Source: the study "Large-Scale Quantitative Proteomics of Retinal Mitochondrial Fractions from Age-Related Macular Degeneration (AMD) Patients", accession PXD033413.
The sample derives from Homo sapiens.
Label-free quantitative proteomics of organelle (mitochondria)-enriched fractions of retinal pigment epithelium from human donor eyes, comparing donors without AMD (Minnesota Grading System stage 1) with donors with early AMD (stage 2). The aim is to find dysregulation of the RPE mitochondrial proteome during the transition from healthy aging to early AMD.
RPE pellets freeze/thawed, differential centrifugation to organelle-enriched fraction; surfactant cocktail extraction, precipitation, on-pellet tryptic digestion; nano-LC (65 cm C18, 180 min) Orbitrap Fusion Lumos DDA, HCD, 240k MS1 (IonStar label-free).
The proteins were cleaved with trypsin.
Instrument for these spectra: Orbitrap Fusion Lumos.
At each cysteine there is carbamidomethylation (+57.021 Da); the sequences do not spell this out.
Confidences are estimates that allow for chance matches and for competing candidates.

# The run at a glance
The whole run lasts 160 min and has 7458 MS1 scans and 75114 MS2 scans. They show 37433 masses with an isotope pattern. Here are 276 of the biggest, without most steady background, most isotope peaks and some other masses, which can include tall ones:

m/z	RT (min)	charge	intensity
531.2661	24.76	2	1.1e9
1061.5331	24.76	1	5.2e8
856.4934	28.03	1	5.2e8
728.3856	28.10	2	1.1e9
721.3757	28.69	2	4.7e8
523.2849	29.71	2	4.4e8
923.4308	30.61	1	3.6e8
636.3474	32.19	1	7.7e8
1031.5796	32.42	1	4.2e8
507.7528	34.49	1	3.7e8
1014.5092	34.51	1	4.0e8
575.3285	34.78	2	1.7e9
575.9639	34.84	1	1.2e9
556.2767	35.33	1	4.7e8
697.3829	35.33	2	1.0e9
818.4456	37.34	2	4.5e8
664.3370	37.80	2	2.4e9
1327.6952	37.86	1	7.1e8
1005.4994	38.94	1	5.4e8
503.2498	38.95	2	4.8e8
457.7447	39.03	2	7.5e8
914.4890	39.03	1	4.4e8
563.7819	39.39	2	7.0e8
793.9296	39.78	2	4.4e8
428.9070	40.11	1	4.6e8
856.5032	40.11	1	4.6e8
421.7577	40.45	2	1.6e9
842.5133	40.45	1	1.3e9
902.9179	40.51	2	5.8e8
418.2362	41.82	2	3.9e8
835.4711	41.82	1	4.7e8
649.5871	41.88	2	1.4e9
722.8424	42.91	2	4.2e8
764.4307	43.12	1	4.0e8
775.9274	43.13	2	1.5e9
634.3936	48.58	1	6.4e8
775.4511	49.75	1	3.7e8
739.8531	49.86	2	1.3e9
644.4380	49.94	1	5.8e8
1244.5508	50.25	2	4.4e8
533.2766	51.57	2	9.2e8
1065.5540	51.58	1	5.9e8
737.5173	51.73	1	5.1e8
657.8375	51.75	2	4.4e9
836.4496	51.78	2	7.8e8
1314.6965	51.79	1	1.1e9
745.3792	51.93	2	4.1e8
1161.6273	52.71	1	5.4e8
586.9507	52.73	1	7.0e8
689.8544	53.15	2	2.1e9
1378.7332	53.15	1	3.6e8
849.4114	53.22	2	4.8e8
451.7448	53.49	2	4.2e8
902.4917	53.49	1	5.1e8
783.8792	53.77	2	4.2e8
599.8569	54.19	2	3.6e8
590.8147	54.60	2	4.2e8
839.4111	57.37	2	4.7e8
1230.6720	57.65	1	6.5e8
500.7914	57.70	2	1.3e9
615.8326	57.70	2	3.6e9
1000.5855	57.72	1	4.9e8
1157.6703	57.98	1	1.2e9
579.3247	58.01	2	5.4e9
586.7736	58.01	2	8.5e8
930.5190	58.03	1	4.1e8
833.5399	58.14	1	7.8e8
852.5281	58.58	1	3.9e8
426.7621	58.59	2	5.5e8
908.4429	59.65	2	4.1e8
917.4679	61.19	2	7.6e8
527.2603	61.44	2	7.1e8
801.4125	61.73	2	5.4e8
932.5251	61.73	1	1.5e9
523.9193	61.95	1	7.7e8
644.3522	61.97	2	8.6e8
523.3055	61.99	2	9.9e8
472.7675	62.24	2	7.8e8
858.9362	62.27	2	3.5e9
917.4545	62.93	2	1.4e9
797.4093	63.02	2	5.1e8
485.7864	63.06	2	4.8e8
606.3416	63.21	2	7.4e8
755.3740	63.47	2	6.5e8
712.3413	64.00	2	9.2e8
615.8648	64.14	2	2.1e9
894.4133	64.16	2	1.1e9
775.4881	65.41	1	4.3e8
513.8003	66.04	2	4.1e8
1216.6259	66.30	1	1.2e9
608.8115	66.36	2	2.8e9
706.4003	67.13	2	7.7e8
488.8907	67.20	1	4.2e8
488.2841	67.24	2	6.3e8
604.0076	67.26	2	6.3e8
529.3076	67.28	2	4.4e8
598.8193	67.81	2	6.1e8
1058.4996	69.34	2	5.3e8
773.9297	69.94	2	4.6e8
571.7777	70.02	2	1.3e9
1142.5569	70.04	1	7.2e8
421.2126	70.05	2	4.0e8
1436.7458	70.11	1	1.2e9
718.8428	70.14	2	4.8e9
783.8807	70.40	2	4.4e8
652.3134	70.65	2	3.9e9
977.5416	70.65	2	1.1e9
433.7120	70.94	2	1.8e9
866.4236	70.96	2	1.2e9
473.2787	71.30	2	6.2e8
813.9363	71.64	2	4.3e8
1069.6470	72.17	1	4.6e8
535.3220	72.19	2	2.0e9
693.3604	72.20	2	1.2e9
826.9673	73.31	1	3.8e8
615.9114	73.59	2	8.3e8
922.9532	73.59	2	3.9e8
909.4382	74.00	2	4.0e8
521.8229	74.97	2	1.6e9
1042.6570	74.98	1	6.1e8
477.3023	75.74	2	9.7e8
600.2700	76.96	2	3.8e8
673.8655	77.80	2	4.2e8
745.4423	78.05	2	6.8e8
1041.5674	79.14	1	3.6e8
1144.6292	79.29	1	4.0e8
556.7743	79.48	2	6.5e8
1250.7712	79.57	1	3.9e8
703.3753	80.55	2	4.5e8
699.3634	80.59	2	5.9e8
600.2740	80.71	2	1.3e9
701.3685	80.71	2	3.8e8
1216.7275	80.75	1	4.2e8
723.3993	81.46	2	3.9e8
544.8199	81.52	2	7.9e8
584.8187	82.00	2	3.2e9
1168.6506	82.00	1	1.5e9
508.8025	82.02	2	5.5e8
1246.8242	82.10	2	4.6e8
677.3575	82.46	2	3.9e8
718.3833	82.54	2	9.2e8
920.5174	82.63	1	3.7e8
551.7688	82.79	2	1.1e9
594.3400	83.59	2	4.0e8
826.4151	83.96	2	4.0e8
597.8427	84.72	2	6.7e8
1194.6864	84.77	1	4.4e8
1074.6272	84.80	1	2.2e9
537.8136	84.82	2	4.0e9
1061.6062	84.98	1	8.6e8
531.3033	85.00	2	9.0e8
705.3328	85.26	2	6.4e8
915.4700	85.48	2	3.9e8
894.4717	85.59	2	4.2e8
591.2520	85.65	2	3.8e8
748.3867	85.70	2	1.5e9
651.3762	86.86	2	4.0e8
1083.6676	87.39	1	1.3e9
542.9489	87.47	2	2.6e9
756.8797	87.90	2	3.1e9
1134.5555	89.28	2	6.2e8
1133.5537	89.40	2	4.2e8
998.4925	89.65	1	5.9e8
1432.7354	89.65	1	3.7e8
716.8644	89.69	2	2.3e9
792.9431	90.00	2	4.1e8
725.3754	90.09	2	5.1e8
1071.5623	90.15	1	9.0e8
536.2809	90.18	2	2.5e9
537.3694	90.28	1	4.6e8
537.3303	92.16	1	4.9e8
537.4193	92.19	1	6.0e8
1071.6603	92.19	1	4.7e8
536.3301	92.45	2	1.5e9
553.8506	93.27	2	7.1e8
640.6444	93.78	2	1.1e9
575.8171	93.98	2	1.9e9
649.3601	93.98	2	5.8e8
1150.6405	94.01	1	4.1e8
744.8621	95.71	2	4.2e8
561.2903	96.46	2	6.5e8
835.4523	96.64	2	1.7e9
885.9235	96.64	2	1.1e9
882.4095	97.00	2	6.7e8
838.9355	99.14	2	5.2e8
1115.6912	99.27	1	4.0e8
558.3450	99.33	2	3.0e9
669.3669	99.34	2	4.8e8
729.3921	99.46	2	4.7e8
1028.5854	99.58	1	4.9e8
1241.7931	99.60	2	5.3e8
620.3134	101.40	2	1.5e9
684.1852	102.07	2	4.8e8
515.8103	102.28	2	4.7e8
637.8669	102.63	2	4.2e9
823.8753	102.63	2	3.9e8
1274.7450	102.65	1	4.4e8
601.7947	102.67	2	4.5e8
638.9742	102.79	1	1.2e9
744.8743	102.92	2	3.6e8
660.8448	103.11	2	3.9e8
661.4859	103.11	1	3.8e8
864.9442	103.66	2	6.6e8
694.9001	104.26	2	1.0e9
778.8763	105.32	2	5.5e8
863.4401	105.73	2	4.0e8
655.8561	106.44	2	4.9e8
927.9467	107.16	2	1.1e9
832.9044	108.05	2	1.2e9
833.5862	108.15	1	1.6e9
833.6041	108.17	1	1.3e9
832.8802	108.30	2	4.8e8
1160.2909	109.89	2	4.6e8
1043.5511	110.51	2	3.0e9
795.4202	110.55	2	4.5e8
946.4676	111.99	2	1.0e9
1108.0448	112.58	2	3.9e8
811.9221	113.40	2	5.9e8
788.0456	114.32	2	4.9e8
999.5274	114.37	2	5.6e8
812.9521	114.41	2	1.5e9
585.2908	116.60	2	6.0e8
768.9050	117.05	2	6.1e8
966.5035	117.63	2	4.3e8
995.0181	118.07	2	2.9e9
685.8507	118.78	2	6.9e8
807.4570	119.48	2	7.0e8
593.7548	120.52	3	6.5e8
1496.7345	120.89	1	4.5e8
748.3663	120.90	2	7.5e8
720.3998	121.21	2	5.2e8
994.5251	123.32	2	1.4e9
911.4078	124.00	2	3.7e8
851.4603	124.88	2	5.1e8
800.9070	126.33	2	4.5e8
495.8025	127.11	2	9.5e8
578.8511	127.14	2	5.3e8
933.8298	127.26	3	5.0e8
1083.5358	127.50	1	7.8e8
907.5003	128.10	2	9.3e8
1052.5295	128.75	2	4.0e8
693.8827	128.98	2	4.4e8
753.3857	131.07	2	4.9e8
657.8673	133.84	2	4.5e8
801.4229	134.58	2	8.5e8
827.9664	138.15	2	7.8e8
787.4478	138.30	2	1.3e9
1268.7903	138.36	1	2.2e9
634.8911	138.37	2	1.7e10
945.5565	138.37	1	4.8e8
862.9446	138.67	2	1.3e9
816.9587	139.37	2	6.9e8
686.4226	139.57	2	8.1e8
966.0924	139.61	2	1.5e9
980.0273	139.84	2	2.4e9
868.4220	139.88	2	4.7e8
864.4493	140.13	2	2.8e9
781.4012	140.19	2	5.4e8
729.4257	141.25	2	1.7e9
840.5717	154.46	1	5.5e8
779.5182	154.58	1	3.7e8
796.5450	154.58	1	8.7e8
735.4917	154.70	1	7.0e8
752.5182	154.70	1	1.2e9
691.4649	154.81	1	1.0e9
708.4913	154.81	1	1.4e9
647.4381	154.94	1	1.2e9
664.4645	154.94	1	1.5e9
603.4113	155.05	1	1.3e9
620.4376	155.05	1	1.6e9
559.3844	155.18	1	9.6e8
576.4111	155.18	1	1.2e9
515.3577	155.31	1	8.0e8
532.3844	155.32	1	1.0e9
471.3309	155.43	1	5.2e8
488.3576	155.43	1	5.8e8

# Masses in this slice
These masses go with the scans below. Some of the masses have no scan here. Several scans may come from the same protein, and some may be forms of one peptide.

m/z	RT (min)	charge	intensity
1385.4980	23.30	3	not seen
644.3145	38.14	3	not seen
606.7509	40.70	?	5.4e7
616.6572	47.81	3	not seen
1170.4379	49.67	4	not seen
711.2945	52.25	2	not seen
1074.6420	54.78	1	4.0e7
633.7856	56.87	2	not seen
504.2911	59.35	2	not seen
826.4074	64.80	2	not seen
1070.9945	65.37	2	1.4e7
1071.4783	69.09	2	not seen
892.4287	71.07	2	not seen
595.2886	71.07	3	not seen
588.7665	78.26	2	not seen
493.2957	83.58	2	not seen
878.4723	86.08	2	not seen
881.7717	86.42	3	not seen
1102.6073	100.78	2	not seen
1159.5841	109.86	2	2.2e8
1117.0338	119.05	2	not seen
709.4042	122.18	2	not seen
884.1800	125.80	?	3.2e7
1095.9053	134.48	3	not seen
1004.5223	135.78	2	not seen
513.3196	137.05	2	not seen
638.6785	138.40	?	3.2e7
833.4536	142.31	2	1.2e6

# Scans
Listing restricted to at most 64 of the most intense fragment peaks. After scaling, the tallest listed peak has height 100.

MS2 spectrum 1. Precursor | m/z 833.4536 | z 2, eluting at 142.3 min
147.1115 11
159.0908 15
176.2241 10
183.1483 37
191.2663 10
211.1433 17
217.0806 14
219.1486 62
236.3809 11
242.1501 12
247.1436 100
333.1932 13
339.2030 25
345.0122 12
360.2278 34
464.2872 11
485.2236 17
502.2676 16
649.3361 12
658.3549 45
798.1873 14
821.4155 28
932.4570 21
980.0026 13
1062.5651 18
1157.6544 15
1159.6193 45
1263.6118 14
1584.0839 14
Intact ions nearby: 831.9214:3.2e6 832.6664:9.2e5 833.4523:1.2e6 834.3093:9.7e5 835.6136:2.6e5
Rank 1: FVIFPIQYPDIWK - confident
Source protein: Ribonucleoside-diphosphate reductase subunit M2 B (RRM2B, Q7LG56)
Ion assignments: {"b2": 247.1436, "a2": 219.1486, "y9": 1159.6193, "y5": 658.3549, "internal-PI-28": 183.1483, "b3": 360.2278, "y6": 821.4155, "internal-PIQ": 339.2030, "y7-17": 932.4570, "y8": 1062.5651, "internal-PI": 211.1433, "internal-PIQY": 502.2676, "immonium W": 159.0908, "y2": 333.1932, "internal-IQ": 242.1501, "y1": 147.1115}

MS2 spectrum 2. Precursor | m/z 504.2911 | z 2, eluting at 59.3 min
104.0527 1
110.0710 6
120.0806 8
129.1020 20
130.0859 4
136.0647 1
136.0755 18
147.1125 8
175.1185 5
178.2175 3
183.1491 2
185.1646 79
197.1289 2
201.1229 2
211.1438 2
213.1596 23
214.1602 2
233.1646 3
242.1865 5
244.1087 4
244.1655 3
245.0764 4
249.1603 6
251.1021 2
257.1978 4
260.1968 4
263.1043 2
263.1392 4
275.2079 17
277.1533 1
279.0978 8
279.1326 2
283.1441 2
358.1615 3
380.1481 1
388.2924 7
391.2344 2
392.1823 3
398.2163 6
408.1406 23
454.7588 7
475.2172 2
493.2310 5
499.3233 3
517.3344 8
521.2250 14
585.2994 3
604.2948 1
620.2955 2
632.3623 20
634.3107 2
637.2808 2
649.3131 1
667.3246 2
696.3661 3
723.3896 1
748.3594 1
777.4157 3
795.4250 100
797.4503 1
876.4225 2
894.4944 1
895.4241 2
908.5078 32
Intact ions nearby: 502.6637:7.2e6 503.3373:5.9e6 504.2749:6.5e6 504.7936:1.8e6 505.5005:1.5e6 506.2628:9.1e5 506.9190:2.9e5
Rank 1: YLVDEIKK - confident
Source protein: Acidic amino acid decarboxylase GADL1 (GADL1, Q6ZQY3)
Ion assignments: {"y1-18": 129.1020, "y5": 632.3623, "immonium Y": 136.0755, "y2": 275.2079, "y1": 147.1125, "y4": 517.3344, "y3": 388.2924, "a2": 249.1603, "y1-17": 130.0859, "y2-18": 257.1978, "y4-18": 499.3233, "b5": 620.2955, "b2": 277.1533}

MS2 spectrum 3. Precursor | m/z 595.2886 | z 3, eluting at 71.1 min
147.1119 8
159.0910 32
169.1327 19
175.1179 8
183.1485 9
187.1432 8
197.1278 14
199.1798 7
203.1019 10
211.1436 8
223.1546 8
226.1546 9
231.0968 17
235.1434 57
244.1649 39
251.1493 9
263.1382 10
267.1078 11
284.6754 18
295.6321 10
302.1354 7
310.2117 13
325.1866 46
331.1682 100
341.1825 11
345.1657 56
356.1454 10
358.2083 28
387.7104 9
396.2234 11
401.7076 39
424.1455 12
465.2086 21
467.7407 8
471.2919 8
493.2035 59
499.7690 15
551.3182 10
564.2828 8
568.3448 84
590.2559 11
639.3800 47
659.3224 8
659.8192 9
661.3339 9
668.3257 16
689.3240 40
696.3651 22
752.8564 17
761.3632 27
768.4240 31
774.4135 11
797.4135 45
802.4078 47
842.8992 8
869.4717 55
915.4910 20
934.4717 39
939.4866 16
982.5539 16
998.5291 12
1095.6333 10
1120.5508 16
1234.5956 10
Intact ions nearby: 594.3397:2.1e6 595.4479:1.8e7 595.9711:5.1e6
Rank 1: VYWTNWHTGTISYR - confident
Source protein: Prolow-density lipoprotein receptor-related protein 1 (LRP1, Q07954)
Ion assignments: {"a2": 235.1434, "y7": 797.4135, "y8": 934.4717, "immonium W": 159.0910, "y12(2+)": 761.3632, "y6": 696.3651, "y12-17(2+)": 752.8564, "y11(2+)": 668.3257, "y9": 1120.5508, "b2": 263.1382, "y10": 1234.5956, "y11-18(2+)+i": 659.8192, "y1": 175.1179, "y8(2+)": 467.7407, "y11-18(2+)": 659.3224, "y13(2+)": 842.8992}

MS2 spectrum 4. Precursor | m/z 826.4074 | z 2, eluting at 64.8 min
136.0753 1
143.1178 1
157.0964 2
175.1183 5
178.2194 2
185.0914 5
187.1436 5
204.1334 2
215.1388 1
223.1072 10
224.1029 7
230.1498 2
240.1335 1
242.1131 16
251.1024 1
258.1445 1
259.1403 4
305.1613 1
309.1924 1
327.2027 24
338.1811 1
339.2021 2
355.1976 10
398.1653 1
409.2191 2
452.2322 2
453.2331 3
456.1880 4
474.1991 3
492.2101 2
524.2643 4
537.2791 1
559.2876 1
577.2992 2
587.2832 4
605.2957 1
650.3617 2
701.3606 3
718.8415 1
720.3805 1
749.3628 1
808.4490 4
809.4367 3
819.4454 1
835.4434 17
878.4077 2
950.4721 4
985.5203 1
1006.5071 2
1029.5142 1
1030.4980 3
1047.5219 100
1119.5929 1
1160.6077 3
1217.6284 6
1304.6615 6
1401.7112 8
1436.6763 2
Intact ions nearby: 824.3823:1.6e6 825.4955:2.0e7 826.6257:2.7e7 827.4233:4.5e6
Rank 1: FYYIVQEEKNYR - leaning; alternatively TLSDDIKESLESEGK selected as M+1 - doubtful
Different peptides fit this precursor.
Source protein: Collectin-10 (COLEC10, Q9Y6Z7), if the peptide is right
Ion assignments (top candidate): {"y8-18": 1047.5219, "y1": 175.1183, "y8-18(2+)": 524.2643, "b4": 587.2832, "b3-18": 456.1880, "b3": 474.1991, "y9-18": 1160.6077, "internal-EK-28": 230.1498, "internal-EK": 258.1445, "immonium Y": 136.0753, "y2": 338.1811, "a4": 559.2876, "internal-EK-18": 240.1335}

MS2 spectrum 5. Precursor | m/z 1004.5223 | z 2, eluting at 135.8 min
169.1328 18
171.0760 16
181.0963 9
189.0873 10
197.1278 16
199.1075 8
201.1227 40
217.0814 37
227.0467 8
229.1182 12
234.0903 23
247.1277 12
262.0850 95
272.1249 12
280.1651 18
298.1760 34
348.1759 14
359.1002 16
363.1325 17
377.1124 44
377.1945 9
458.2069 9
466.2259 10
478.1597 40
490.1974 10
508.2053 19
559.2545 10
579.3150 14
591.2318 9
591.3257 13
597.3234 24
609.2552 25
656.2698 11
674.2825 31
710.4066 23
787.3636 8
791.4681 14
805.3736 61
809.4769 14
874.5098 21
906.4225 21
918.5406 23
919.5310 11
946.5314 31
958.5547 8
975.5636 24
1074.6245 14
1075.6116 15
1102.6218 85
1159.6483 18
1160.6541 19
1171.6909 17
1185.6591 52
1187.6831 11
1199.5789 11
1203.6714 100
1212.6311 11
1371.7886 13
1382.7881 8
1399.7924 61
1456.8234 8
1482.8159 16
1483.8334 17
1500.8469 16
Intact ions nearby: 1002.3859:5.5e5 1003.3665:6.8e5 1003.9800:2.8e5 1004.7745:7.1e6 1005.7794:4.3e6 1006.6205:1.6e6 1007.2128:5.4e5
Rank 1: DLGPTLLVHGVTPVTCTDL - confident
Source protein: Solute carrier family 12 member 9 (SLC12A9, Q9BXP2)
Ion assignments: {"b12": 1203.6714, "internal-TC": 262.0850, "b11": 1102.6218, "b14": 1399.7924, "y7": 805.3736, "b12-18": 1185.6591, "internal-CTD": 377.1124, "internal-TCTD": 478.1597, "a2": 201.1227, "internal-TD": 217.0814, "internal-VTP": 298.1760, "internal-PVTCTD": 674.2825, "b9": 946.5314, "y5": 609.2552, "b6": 597.3234, "a9": 918.5406, "b7": 710.4066, "internal-TC-28": 234.0903, "y8": 906.4225, "y4": 508.2053, "internal-PV-28": 169.1328, "internal-VTP-18": 280.1651, "internal-TCT": 363.1325, "b15": 1500.8469, "b15-18": 1482.8159, "internal-CTD-18": 359.1002, "internal-PV": 197.1278, "b8-18": 791.4681, "y3": 348.1759, "b6-18": 579.3150, "a11": 1074.6245, "b8": 809.4769, "a14": 1371.7886, "b2": 229.1182, "y2": 247.1277, "y11": 1199.5789, "internal-PVTCT": 559.2545, "internal-TD-28": 189.0873, "b5-18": 466.2259, "y4-18": 490.1974, "internal-PVTC": 458.2069, "internal-PT-18": 181.0963, "internal-PT": 199.1075, "y7-18": 787.3636}

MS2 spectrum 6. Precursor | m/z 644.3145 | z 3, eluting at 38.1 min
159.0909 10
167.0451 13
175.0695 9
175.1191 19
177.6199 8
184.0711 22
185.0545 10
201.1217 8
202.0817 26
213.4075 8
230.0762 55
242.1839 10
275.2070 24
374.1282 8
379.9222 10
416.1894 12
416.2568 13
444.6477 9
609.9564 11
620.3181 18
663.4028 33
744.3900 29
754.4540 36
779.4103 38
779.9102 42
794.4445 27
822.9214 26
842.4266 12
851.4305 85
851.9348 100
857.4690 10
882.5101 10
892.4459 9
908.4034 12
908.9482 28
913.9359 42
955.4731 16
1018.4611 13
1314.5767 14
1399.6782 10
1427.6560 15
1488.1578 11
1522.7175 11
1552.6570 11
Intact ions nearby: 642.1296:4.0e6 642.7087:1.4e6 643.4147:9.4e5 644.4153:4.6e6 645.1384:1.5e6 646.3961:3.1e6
Rank 1: NDGSAERPYFMSSTLKK - fairly confident
Source protein: Choline transporter-like protein 2 (SLC44A2, Q8IWA5)
Ion assignments: {"y15(2+)+i": 851.9348, "y15(2+)": 851.4305, "b2": 230.0762, "y13(2+)+i": 779.9102, "y13(2+)": 779.4103, "y6": 663.4028, "y16(2+)": 908.9482, "y7": 794.4445, "a2": 202.0817, "y14(2+)": 822.9214, "y2": 275.2070, "y15-18(2+)": 842.4266, "b4": 374.1282}

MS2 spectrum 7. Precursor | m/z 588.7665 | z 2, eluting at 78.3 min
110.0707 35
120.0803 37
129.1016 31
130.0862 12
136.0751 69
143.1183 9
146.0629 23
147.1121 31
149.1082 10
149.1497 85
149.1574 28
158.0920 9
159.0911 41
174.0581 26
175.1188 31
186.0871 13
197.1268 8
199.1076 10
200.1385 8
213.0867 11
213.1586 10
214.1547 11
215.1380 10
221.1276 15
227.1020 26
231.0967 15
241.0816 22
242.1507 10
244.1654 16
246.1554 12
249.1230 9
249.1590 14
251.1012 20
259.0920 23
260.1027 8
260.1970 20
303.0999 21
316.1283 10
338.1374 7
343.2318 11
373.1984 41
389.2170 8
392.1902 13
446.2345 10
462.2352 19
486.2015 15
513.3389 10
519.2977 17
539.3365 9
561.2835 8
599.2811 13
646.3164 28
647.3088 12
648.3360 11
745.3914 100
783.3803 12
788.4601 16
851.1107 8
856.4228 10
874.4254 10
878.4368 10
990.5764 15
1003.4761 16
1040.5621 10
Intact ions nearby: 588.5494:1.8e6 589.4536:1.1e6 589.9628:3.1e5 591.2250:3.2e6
Rank 1: [+42.0106]-MEEPEMQLK - confident
Source protein: BLOC-1-related complex subunit 8 (BORCS8, Q96FH0)
Ion assignments: {"y6": 745.3914, "y6(2+)": 373.1984, "y1-18": 129.1016, "y1": 147.1121, "b1": 174.0581, "a1": 146.0629, "b2": 303.0999, "y2": 260.1970, "y4": 519.2977, "y8": 1003.4761, "internal-PEMQ": 486.2015, "internal-PEMQL": 599.2811, "y1-17": 130.0862, "y5": 648.3360, "y7": 874.4254, "y7-18": 856.4228}

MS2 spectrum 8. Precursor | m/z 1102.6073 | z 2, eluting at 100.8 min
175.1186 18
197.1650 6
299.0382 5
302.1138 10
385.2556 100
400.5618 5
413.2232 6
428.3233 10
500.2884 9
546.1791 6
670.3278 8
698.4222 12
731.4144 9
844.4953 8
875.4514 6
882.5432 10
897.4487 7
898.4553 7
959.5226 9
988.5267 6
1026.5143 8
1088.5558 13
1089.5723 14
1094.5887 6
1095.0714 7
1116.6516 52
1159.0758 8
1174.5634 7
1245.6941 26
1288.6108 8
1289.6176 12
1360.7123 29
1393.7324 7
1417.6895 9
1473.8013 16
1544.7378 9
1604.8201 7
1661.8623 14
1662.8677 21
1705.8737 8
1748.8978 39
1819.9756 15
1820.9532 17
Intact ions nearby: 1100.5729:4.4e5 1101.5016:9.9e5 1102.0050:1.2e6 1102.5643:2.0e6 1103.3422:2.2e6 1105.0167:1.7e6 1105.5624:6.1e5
Rank 1: KTLISGMIDEPHAIVVDPLR - confident
Source protein: Prolow-density lipoprotein receptor-related protein 1 (LRP1, Q07954)
Ion assignments: {"y3": 385.2556, "y10": 1116.6516, "y16": 1748.8978, "y12": 1360.7123, "y11": 1245.6941, "y15+i": 1662.8677, "y1": 175.1186, "y13": 1473.8013, "b17": 1819.9756, "y15": 1661.8623, "b10": 1088.5558, "y6": 698.4222, "y8": 882.5432, "b7": 731.4144, "b9": 959.5226, "y4": 500.2884, "b8": 844.4953, "y14": 1604.8201, "b13": 1393.7324}

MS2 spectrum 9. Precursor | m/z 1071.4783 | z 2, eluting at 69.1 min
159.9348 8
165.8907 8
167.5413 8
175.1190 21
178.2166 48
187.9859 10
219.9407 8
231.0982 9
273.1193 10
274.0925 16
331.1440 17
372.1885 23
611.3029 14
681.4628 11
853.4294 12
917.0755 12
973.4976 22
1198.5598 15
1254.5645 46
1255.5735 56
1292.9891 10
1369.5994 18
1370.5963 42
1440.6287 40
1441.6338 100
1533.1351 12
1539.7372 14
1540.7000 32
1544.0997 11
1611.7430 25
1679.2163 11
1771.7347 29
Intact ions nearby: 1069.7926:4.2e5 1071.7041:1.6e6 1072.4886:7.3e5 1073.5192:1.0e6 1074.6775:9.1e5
Rank 1: GTNVCAVAN[+0.9840]GGCQQLCLYR - leaning; alternatively GTNVCAVANGGCQQ[+0.9840]LCLYR - doubtful
The peaks do not settle the modification site.
Source protein: Prolow-density lipoprotein receptor-related protein 1 (LRP1, Q07954)
Ion assignments (top candidate): {"y10+i": 1255.5735, "y10": 1254.5645, "y12": 1440.6287, "b4": 372.1885, "y1": 175.1190, "y11": 1369.5994, "internal-VCA": 331.1440, "y4": 611.3029, "b3": 273.1193}

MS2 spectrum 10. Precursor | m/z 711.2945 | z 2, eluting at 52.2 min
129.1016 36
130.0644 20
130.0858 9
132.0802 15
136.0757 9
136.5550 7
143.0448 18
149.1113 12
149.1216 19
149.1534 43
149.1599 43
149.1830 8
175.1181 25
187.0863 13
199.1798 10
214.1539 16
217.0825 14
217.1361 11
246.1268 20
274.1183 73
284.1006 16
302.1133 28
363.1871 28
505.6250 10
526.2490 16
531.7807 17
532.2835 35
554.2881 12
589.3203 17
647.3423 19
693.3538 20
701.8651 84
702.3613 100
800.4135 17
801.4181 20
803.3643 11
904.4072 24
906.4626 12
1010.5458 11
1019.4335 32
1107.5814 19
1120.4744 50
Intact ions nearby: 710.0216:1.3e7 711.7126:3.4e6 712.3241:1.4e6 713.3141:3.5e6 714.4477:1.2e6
Rank 1: DWTDTNYYSEK - confident
Source protein: Tetraspanin-6 (TSPAN6, O43657)
Ion assignments: {"a2": 274.1183, "y9": 1120.4744, "y1-18": 129.1016, "y8": 1019.4335, "b2": 302.1133, "y3": 363.1871, "y7": 904.4072, "b2-18": 284.1006, "y4": 526.2490, "y6": 803.3643, "immonium Y": 136.0757, "y1-17": 130.0858}

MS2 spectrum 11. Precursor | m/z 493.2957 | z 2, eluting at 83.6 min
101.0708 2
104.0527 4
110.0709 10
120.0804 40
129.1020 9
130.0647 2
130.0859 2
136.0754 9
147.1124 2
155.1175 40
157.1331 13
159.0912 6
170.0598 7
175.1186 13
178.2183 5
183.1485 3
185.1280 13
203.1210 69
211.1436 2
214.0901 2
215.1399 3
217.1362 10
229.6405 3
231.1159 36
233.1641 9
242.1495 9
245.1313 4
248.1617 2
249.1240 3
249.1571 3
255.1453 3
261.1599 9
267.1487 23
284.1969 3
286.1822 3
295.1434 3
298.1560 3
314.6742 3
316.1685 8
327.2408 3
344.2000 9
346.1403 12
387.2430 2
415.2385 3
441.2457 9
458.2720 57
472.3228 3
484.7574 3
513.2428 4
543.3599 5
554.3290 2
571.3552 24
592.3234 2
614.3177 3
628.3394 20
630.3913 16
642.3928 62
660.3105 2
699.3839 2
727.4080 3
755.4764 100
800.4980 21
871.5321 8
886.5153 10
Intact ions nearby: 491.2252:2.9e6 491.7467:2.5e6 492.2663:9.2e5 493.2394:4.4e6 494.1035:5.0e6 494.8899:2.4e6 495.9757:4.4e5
Rank 1: VMLALPSVR - confident
Source protein: Protein phosphatase 1 regulatory subunit 7 (PPP1R7, Q15435)
Ion assignments: {"y7": 755.4764, "a2": 203.1210, "y6": 642.3928, "y4": 458.2720, "b2": 231.1159, "y5": 571.3552, "y1": 175.1186, "y8": 886.5153, "internal-ML-28": 217.1362, "y4-17": 441.2457, "b3": 344.2000, "internal-MLA": 316.1685, "immonium M": 104.0527, "internal-ML": 245.1313, "b4": 415.2385, "y5(2+)": 286.1822, "y4(2+)": 229.6405, "internal-LP-28": 183.1485, "internal-LP": 211.1436, "a4": 387.2430, "y5-17": 554.3290}
Likely co-fragmented peptide: LAGLSAALLR, charge 2, m/z 492.81; its peaks: b2 185.1280, b3 242.1495, y4 472.3228, y5 543.3599, y6 630.3913, y8 800.4980, y9 871.5321

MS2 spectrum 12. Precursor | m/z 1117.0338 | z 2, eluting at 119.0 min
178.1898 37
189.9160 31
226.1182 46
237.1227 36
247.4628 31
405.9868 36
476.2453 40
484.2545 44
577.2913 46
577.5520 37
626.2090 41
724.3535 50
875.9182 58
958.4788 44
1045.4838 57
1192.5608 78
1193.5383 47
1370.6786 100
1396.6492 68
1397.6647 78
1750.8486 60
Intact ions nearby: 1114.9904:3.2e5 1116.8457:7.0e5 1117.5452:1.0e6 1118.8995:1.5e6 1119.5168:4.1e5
Rank 1: LAQGNPQQGFFSSFFTSNQK - fairly confident
Source protein: Mitochondrial inner membrane protease ATP23 homolog (ATP23, Q9Y6H3)
Ion assignments: {"y10": 1192.5608, "y12+i": 1397.6647, "y12": 1396.6492, "y9": 1045.4838, "y6": 724.3535, "internal-PQ": 226.1182, "y5": 577.2913, "y8": 958.4788, "b5": 484.2545, "y4": 476.2453}

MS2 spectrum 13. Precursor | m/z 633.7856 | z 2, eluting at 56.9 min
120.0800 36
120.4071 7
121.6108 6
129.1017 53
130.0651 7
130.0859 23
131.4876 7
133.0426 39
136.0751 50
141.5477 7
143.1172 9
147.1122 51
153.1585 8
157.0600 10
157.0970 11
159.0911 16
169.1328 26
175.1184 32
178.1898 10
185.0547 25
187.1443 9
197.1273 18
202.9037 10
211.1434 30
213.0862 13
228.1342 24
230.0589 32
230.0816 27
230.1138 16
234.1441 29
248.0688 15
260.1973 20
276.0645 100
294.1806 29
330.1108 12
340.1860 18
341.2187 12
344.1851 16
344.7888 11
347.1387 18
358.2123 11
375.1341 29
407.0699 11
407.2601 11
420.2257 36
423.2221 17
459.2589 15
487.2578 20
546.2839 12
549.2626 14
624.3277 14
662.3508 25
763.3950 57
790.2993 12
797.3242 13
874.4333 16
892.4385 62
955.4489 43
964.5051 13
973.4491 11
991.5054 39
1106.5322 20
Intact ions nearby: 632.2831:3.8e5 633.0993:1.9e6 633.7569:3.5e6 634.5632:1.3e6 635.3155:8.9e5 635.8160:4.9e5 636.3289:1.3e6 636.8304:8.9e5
Rank 1: CDVETLEWSK - confident
Source protein: Acyl-CoA synthetase short-chain family member 3, mitochondrial (ACSS3, Q9H6R3)
Ion assignments: {"b2": 276.0645, "y7": 892.4385, "y6": 763.3950, "y1-18": 129.1017, "y1": 147.1122, "y8": 991.5054, "a1": 133.0426, "y3": 420.2257, "y2": 234.1441, "b3": 375.1341, "y5": 662.3508, "y1-17": 130.0859, "y9": 1106.5322, "a3": 347.1387, "y7-18": 874.4333, "immonium W": 159.0911, "a2": 248.0688, "y4": 549.2626}

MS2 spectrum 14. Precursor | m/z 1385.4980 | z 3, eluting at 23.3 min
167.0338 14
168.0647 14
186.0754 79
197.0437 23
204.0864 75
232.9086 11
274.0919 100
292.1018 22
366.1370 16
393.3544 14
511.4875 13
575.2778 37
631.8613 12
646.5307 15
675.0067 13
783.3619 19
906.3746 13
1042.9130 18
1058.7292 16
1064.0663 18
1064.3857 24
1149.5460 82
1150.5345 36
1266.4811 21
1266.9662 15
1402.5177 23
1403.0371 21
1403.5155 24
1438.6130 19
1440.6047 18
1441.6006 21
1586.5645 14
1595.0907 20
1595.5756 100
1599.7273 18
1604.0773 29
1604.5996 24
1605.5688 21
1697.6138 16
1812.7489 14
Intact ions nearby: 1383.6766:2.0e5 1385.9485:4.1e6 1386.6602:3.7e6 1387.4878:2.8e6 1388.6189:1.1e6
Rank 1: not identified

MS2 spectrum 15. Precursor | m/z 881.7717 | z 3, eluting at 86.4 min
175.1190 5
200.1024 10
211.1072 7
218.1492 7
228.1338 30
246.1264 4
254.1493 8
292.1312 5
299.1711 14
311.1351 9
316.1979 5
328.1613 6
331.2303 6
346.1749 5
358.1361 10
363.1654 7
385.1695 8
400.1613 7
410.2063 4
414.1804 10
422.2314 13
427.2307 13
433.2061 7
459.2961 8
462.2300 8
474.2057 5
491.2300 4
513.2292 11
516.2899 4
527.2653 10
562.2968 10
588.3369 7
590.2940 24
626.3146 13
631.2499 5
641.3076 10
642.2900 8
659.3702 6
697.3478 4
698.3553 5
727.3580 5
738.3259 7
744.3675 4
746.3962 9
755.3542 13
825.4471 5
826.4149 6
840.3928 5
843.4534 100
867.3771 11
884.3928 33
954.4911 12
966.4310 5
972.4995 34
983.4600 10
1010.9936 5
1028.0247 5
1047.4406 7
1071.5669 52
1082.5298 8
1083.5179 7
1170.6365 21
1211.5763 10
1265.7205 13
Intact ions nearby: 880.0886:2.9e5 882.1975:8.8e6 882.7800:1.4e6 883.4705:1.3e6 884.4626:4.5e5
Rank 1: VQAQYPGVCINNEVVEPSAEQIAK - confident
Source protein: Histamine N-methyltransferase (HNMT, P50135)
Ion assignments: {"y8": 843.4534, "y10": 1071.5669, "y9": 972.4995, "b2": 228.1338, "b5": 590.2940, "y11": 1170.6365, "b3": 299.1711, "b4": 427.2307, "y8(2+)": 422.2314, "internal-PSAEQI": 626.3146, "y9-18": 954.4911, "internal-PSAEQ": 513.2292, "internal-QA": 200.1024, "internal-PGVCI": 527.2653, "internal-PGVC": 414.1804, "a5": 562.2968, "internal-PGVCIN": 641.3076, "internal-NNE": 358.1361, "y7": 746.3962, "internal-PGV": 254.1493, "internal-EPSA": 385.1695, "y4": 459.2961, "b2-17": 211.1072, "internal-AQY": 363.1654, "y5": 588.3369, "y2": 218.1492, "y6": 659.3702, "internal-QAQ": 328.1613, "b8-17": 826.4149, "y3": 331.2303, "y8-18": 825.4471, "internal-QY": 292.1312, "y13-18(2+)": 698.3553, "b7": 744.3675, "b4-17": 410.2063}

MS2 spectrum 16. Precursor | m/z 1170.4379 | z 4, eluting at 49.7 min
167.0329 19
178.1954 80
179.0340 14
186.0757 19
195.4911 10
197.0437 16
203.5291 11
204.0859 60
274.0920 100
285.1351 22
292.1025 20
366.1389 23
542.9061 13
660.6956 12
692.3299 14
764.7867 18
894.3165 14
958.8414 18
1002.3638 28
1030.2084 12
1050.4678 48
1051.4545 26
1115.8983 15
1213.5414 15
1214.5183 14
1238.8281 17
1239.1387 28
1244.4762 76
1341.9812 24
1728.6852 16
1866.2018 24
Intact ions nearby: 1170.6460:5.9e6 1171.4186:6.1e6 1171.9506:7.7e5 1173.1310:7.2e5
Rank 1: unassigned

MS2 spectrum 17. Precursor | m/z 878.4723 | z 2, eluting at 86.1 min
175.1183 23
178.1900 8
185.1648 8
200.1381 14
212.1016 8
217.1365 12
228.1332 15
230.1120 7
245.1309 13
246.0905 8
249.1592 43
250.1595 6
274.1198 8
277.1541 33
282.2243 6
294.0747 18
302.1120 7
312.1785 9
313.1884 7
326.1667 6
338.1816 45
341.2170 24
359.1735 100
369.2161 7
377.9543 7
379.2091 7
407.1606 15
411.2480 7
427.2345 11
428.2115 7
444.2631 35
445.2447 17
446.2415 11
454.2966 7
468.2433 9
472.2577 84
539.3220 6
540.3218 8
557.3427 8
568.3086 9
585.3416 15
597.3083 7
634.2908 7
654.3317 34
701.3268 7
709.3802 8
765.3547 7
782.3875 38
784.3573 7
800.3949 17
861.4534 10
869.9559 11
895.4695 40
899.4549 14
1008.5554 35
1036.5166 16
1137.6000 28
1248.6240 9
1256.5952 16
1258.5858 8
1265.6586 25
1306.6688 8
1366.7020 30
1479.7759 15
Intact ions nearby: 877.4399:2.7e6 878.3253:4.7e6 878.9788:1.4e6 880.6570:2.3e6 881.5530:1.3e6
Rank 1: YLLTQELLQGGEVHR - confident
Source protein: Piezo-type mechanosensitive ion channel component 1 (PIEZO1, Q92508)
Ion assignments: {"a2": 249.1592, "y8": 895.4695, "y7": 782.3875, "y9": 1008.5554, "y6": 654.3317, "b2": 277.1541, "y12": 1366.7020, "y10": 1137.6000, "y11": 1265.6586, "y1": 175.1183, "y13": 1479.7759, "p-17(2+)": 869.9559, "y2": 312.1785, "y11-17": 1248.6240, "y7-17": 765.3547, "y3": 411.2480, "y5": 597.3083}
Likely co-fragmented peptide: VLSSLGYHVVTFDYR, charge 2, m/z 878.46; its peaks: y2 338.1816, y5 701.3268, y6 800.3949, y7 899.4549, y8 1036.5166, y10 1256.5952

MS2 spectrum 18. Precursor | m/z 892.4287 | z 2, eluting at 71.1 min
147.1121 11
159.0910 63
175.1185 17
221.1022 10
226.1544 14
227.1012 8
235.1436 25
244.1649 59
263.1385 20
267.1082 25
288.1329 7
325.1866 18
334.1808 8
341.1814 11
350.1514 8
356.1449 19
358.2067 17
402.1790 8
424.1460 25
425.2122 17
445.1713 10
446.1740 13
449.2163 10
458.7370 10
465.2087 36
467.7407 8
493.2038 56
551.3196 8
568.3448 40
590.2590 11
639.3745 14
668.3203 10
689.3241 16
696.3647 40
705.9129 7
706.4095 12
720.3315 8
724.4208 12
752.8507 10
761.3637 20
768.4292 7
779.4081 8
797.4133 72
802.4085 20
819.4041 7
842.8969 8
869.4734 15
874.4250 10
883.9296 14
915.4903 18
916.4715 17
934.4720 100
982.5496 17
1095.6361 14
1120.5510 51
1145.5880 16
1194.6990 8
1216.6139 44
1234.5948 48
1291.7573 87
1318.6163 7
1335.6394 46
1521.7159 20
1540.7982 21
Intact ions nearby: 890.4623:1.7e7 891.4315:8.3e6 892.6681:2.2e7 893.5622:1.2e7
Same neutral mass as scan 3, at another charge and at about the same time. The peaks in common include scan 3's y7, y8, y8(2+), y9, y10, y11(2+), y12(2+) and y13(2+).
Rank 1: VYWTNWHTGTISYR - confident
Source protein: Prolow-density lipoprotein receptor-related protein 1 (LRP1, Q07954)
Ion assignments: {"y8": 934.4720, "y7": 797.4133, "immonium W": 159.0910, "y9": 1120.5510, "y10": 1234.5948, "y11": 1335.6394, "y6": 696.3647, "a2": 235.1436, "y12": 1521.7159, "b2": 263.1385, "y12(2+)": 761.3637, "y1": 175.1185, "y3": 425.2122, "y11(2+)": 668.3203, "y12-17(2+)": 752.8507, "y8-18(2+)": 458.7370, "b3": 449.2163, "internal-WTN": 402.1790, "y7-18": 779.4081, "y13(2+)": 842.8969, "y8(2+)": 467.7407, "internal-YW": 350.1514, "y11-17": 1318.6163, "internal-WT": 288.1329}

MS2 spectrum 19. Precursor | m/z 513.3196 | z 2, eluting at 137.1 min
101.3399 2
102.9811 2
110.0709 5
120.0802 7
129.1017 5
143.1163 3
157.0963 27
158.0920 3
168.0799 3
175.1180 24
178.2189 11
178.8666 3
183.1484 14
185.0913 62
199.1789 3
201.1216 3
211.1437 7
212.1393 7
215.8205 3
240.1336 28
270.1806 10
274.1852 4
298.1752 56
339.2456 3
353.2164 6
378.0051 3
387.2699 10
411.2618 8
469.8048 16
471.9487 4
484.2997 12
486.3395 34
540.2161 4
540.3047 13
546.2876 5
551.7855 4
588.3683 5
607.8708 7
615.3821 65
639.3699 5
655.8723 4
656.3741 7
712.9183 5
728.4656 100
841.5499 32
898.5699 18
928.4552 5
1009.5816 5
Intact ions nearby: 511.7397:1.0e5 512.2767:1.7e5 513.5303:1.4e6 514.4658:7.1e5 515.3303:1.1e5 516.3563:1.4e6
Rank 1: SPLIVEIVR - fairly confident; alternatively SPLIEVIVR - doubtful
Two adjacent residues could be the other way round.
Source protein: Leucine-zipper-like transcriptional regulator 1 (LZTR1, Q8N653)
Ion assignments (top candidate): {"y6": 728.4656, "y5": 615.3821, "b2": 185.0913, "b3": 298.1752, "y7": 841.5499, "a2": 157.0963, "y1": 175.1180, "y8(2+)": 469.8048, "internal-PL-28": 183.1484, "y3": 387.2699, "a3": 270.1806, "b4": 411.2618, "internal-PL": 211.1437, "b6": 639.3699, "y2": 274.1852, "y1-17": 158.0920}

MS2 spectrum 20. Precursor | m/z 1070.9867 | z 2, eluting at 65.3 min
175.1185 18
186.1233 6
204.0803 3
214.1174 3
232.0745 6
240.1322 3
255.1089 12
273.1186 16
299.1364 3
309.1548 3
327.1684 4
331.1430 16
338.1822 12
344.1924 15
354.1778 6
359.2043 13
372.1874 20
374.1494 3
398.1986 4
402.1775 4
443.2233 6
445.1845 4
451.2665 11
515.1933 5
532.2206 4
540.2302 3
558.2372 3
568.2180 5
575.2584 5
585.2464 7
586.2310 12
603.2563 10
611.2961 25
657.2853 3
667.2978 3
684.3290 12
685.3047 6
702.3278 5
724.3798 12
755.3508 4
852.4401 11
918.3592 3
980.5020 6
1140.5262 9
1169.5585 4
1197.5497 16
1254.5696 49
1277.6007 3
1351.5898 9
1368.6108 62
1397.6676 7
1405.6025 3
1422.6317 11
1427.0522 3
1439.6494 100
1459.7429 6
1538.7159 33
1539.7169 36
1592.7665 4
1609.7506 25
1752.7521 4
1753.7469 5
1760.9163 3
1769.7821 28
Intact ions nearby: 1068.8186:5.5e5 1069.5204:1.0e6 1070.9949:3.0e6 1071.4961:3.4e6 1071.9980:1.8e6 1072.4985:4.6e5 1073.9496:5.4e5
Rank 1: GTNVCAVANGGCQQLCLYR - confident
Source protein: Prolow-density lipoprotein receptor-related protein 1 (LRP1, Q07954)
Ion assignments: {"y12": 1439.6494, "y11": 1368.6108, "y10": 1254.5696, "y13+i": 1539.7169, "y13": 1538.7159, "y15": 1769.7821, "y14": 1609.7506, "y4": 611.2961, "b4": 372.1874, "y1": 175.1185, "y9": 1197.5497, "internal-VCA": 331.1430, "b3": 273.1186, "a4": 344.1924, "y5": 724.3798, "y2": 338.1822, "b3-18": 255.1089, "b6-17": 586.2310, "y6": 852.4401, "y12-17": 1422.6317, "y3": 451.2665, "b6": 603.2563, "y11-17": 1351.5898, "y8": 1140.5262, "b6-18": 585.2464, "y7": 980.5020, "b4-18": 354.1778, "internal-NV-28": 186.1233, "internal-CA": 232.0745, "a6": 575.2584, "y15-17+i": 1753.7469, "b5-17": 515.1933, "b7": 702.3278, "b8-18": 755.3508, "b5": 532.2206, "y15-17": 1752.7521, "internal-NVCA": 445.1845, "internal-QLC": 402.1775, "internal-NVC": 374.1494, "internal-NV": 214.1174, "internal-CA-28": 204.0803}

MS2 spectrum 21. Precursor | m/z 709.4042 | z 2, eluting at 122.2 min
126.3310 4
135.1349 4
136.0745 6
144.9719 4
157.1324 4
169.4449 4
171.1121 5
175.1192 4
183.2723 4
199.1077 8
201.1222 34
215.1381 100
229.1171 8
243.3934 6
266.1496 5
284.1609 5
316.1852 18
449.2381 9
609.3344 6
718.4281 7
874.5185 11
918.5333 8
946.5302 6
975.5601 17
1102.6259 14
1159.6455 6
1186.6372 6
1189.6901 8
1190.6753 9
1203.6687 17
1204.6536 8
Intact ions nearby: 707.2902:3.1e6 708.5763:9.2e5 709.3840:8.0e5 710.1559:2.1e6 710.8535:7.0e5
Relative to scan 5, this peptide measures about 590.24 Da lighter. The peaks in common include that scan's b2, b9, b11 and b12. Shifted by that mass: that scan's y7 to 215.1381 (y2 here), y8 to 316.1852 (y3 here), y11 to 609.3344 (y6 here).
Rank 1: DLGPTLLVHGVTPV - fairly confident
Source protein: Solute carrier family 12 member 9 (SLC12A9, Q9BXP2)
Ion assignments: {"y2": 215.1381, "a2": 201.1222, "y3": 316.1852, "b12": 1203.6687, "b11": 1102.6259, "a9": 918.5333, "y12": 1189.6901, "internal-PT": 199.1077, "b2": 229.1171, "b9": 946.5302, "y6": 609.3344, "internal-LG": 171.1121}

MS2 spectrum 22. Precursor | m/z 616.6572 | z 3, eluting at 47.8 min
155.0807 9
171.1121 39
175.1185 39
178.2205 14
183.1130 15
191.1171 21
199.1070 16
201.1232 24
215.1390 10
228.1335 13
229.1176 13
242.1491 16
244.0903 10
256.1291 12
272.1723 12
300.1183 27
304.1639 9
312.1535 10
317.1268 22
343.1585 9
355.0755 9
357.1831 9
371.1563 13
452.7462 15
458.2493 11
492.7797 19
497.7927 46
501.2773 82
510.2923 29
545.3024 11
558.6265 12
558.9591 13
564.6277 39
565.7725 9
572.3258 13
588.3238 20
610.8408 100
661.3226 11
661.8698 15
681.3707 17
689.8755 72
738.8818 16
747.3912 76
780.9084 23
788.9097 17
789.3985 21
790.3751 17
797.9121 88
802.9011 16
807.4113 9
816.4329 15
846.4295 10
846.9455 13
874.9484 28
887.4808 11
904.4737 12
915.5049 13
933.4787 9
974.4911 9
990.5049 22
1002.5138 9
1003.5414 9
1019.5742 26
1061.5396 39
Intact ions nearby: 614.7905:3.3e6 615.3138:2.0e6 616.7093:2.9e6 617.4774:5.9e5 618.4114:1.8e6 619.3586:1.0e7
Rank 1: VGPTDGTPEPQVELRPR - confident
Source protein: Piezo-type mechanosensitive ion channel component 1 (PIEZO1, Q92508)
Ion assignments: {"y10(2+)": 610.8408, "y14(2+)": 797.9121, "y13(2+)": 747.3912, "y12(2+)": 689.8755, "y8(2+)": 497.7927, "y1": 175.1185, "y15(3+)": 564.6277, "y16(2+)": 874.9484, "y14-17(2+)": 789.3985, "b15(2+)": 788.9097, "y13-17(2+)": 738.8818, "internal-GPTD": 371.1563, "internal-GPT": 256.1291, "y2": 272.1723, "y15(2+)": 846.4295}

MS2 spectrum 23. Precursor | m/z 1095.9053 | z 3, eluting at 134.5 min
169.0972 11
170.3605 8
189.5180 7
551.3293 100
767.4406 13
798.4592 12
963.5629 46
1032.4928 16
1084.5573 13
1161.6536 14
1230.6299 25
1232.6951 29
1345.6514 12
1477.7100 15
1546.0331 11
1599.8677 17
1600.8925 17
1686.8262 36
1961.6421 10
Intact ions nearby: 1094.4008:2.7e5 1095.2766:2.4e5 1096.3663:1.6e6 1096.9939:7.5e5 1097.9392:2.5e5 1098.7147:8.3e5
Rank 1: KPAAGLSAAPVPTAPAAGAPLMDFGNDFVPPAPR[+14.0157] - doubtful
Source protein: Reticulon-4 (RTN4, Q9NQC3), if the peptide is right
Ion assignments: {"y5": 551.3293, "b11": 963.5629, "y15": 1686.8262, "b14": 1232.6951, "y11": 1230.6299, "b19": 1599.8677, "b13": 1161.6536, "b9": 767.4406, "y12": 1345.6514, "internal-PA": 169.0972}

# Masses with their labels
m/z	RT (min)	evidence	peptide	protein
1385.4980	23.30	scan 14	unknown	-
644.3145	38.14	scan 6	NDGSAERPYFMSSTLKK	SLC44A2
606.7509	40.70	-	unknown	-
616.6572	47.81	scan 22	VGPTDGTPEPQVELRPR	PIEZO1
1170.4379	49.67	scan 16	unknown	-
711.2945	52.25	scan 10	DWTDTNYYSEK	TSPAN6
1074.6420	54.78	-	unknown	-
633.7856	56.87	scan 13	CDVETLEWSK	ACSS3
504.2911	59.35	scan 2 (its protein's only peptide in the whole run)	YLVDEIKK	GADL1 (rests on one peptide)
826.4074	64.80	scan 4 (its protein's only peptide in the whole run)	FYYIVQEEKNYR (uncertain)	COLEC10, if the peptide is right (rests on one peptide)
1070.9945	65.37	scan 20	GTNVCAVANGGCQQLCLYR	LRP1
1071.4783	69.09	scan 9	GTNVCAVAN[+0.9840]GGCQQLCLYR (site uncertain)	LRP1
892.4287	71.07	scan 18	VYWTNWHTGTISYR	LRP1
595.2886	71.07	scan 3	VYWTNWHTGTISYR	LRP1
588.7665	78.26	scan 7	[+42.0106]-MEEPEMQLK	BORCS8
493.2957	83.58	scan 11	VMLALPSVR	PPP1R7
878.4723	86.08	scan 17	YLLTQELLQGGEVHR	PIEZO1
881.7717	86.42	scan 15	VQAQYPGVCINNEVVEPSAEQIAK	HNMT
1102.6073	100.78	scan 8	KTLISGMIDEPHAIVVDPLR	LRP1
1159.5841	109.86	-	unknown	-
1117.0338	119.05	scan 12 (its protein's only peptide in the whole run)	LAQGNPQQGFFSSFFTSNQK	ATP23 (rests on one peptide)
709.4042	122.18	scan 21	DLGPTLLVHGVTPV	SLC12A9
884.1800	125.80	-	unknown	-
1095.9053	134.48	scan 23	KPAAGLSAAPVPTAPAAGAPLMDFGNDFVPPAPR[+14.0157] (only a guess)	RTN4, if the peptide is right
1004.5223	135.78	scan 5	DLGPTLLVHGVTPVTCTDL	SLC12A9
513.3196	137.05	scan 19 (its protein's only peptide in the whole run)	SPLIVEIVR	LZTR1 (rests on one peptide)
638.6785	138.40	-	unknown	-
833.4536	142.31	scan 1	FVIFPIQYPDIWK	RRM2B

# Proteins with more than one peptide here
- Scans 3, 8, 9, 18 and 20: 3 peptides of Prolow-density lipoprotein receptor-related protein 1 (LRP1, Q07954). These scans cover residues 2155-2173, 3914-3927 and 3993-4012 of its 4544 residues.
- Scans 5 and 21: 2 peptides of Solute carrier family 12 member 9 (SLC12A9, Q9BXP2). These scans cover residues 896-914 of its 914 residues.
- Scans 17 and 22: 2 peptides of Piezo-type mechanosensitive ion channel component 1 (PIEZO1, Q92508). These scans cover residues 1548-1562 and 1848-1864 of its 2521 residues.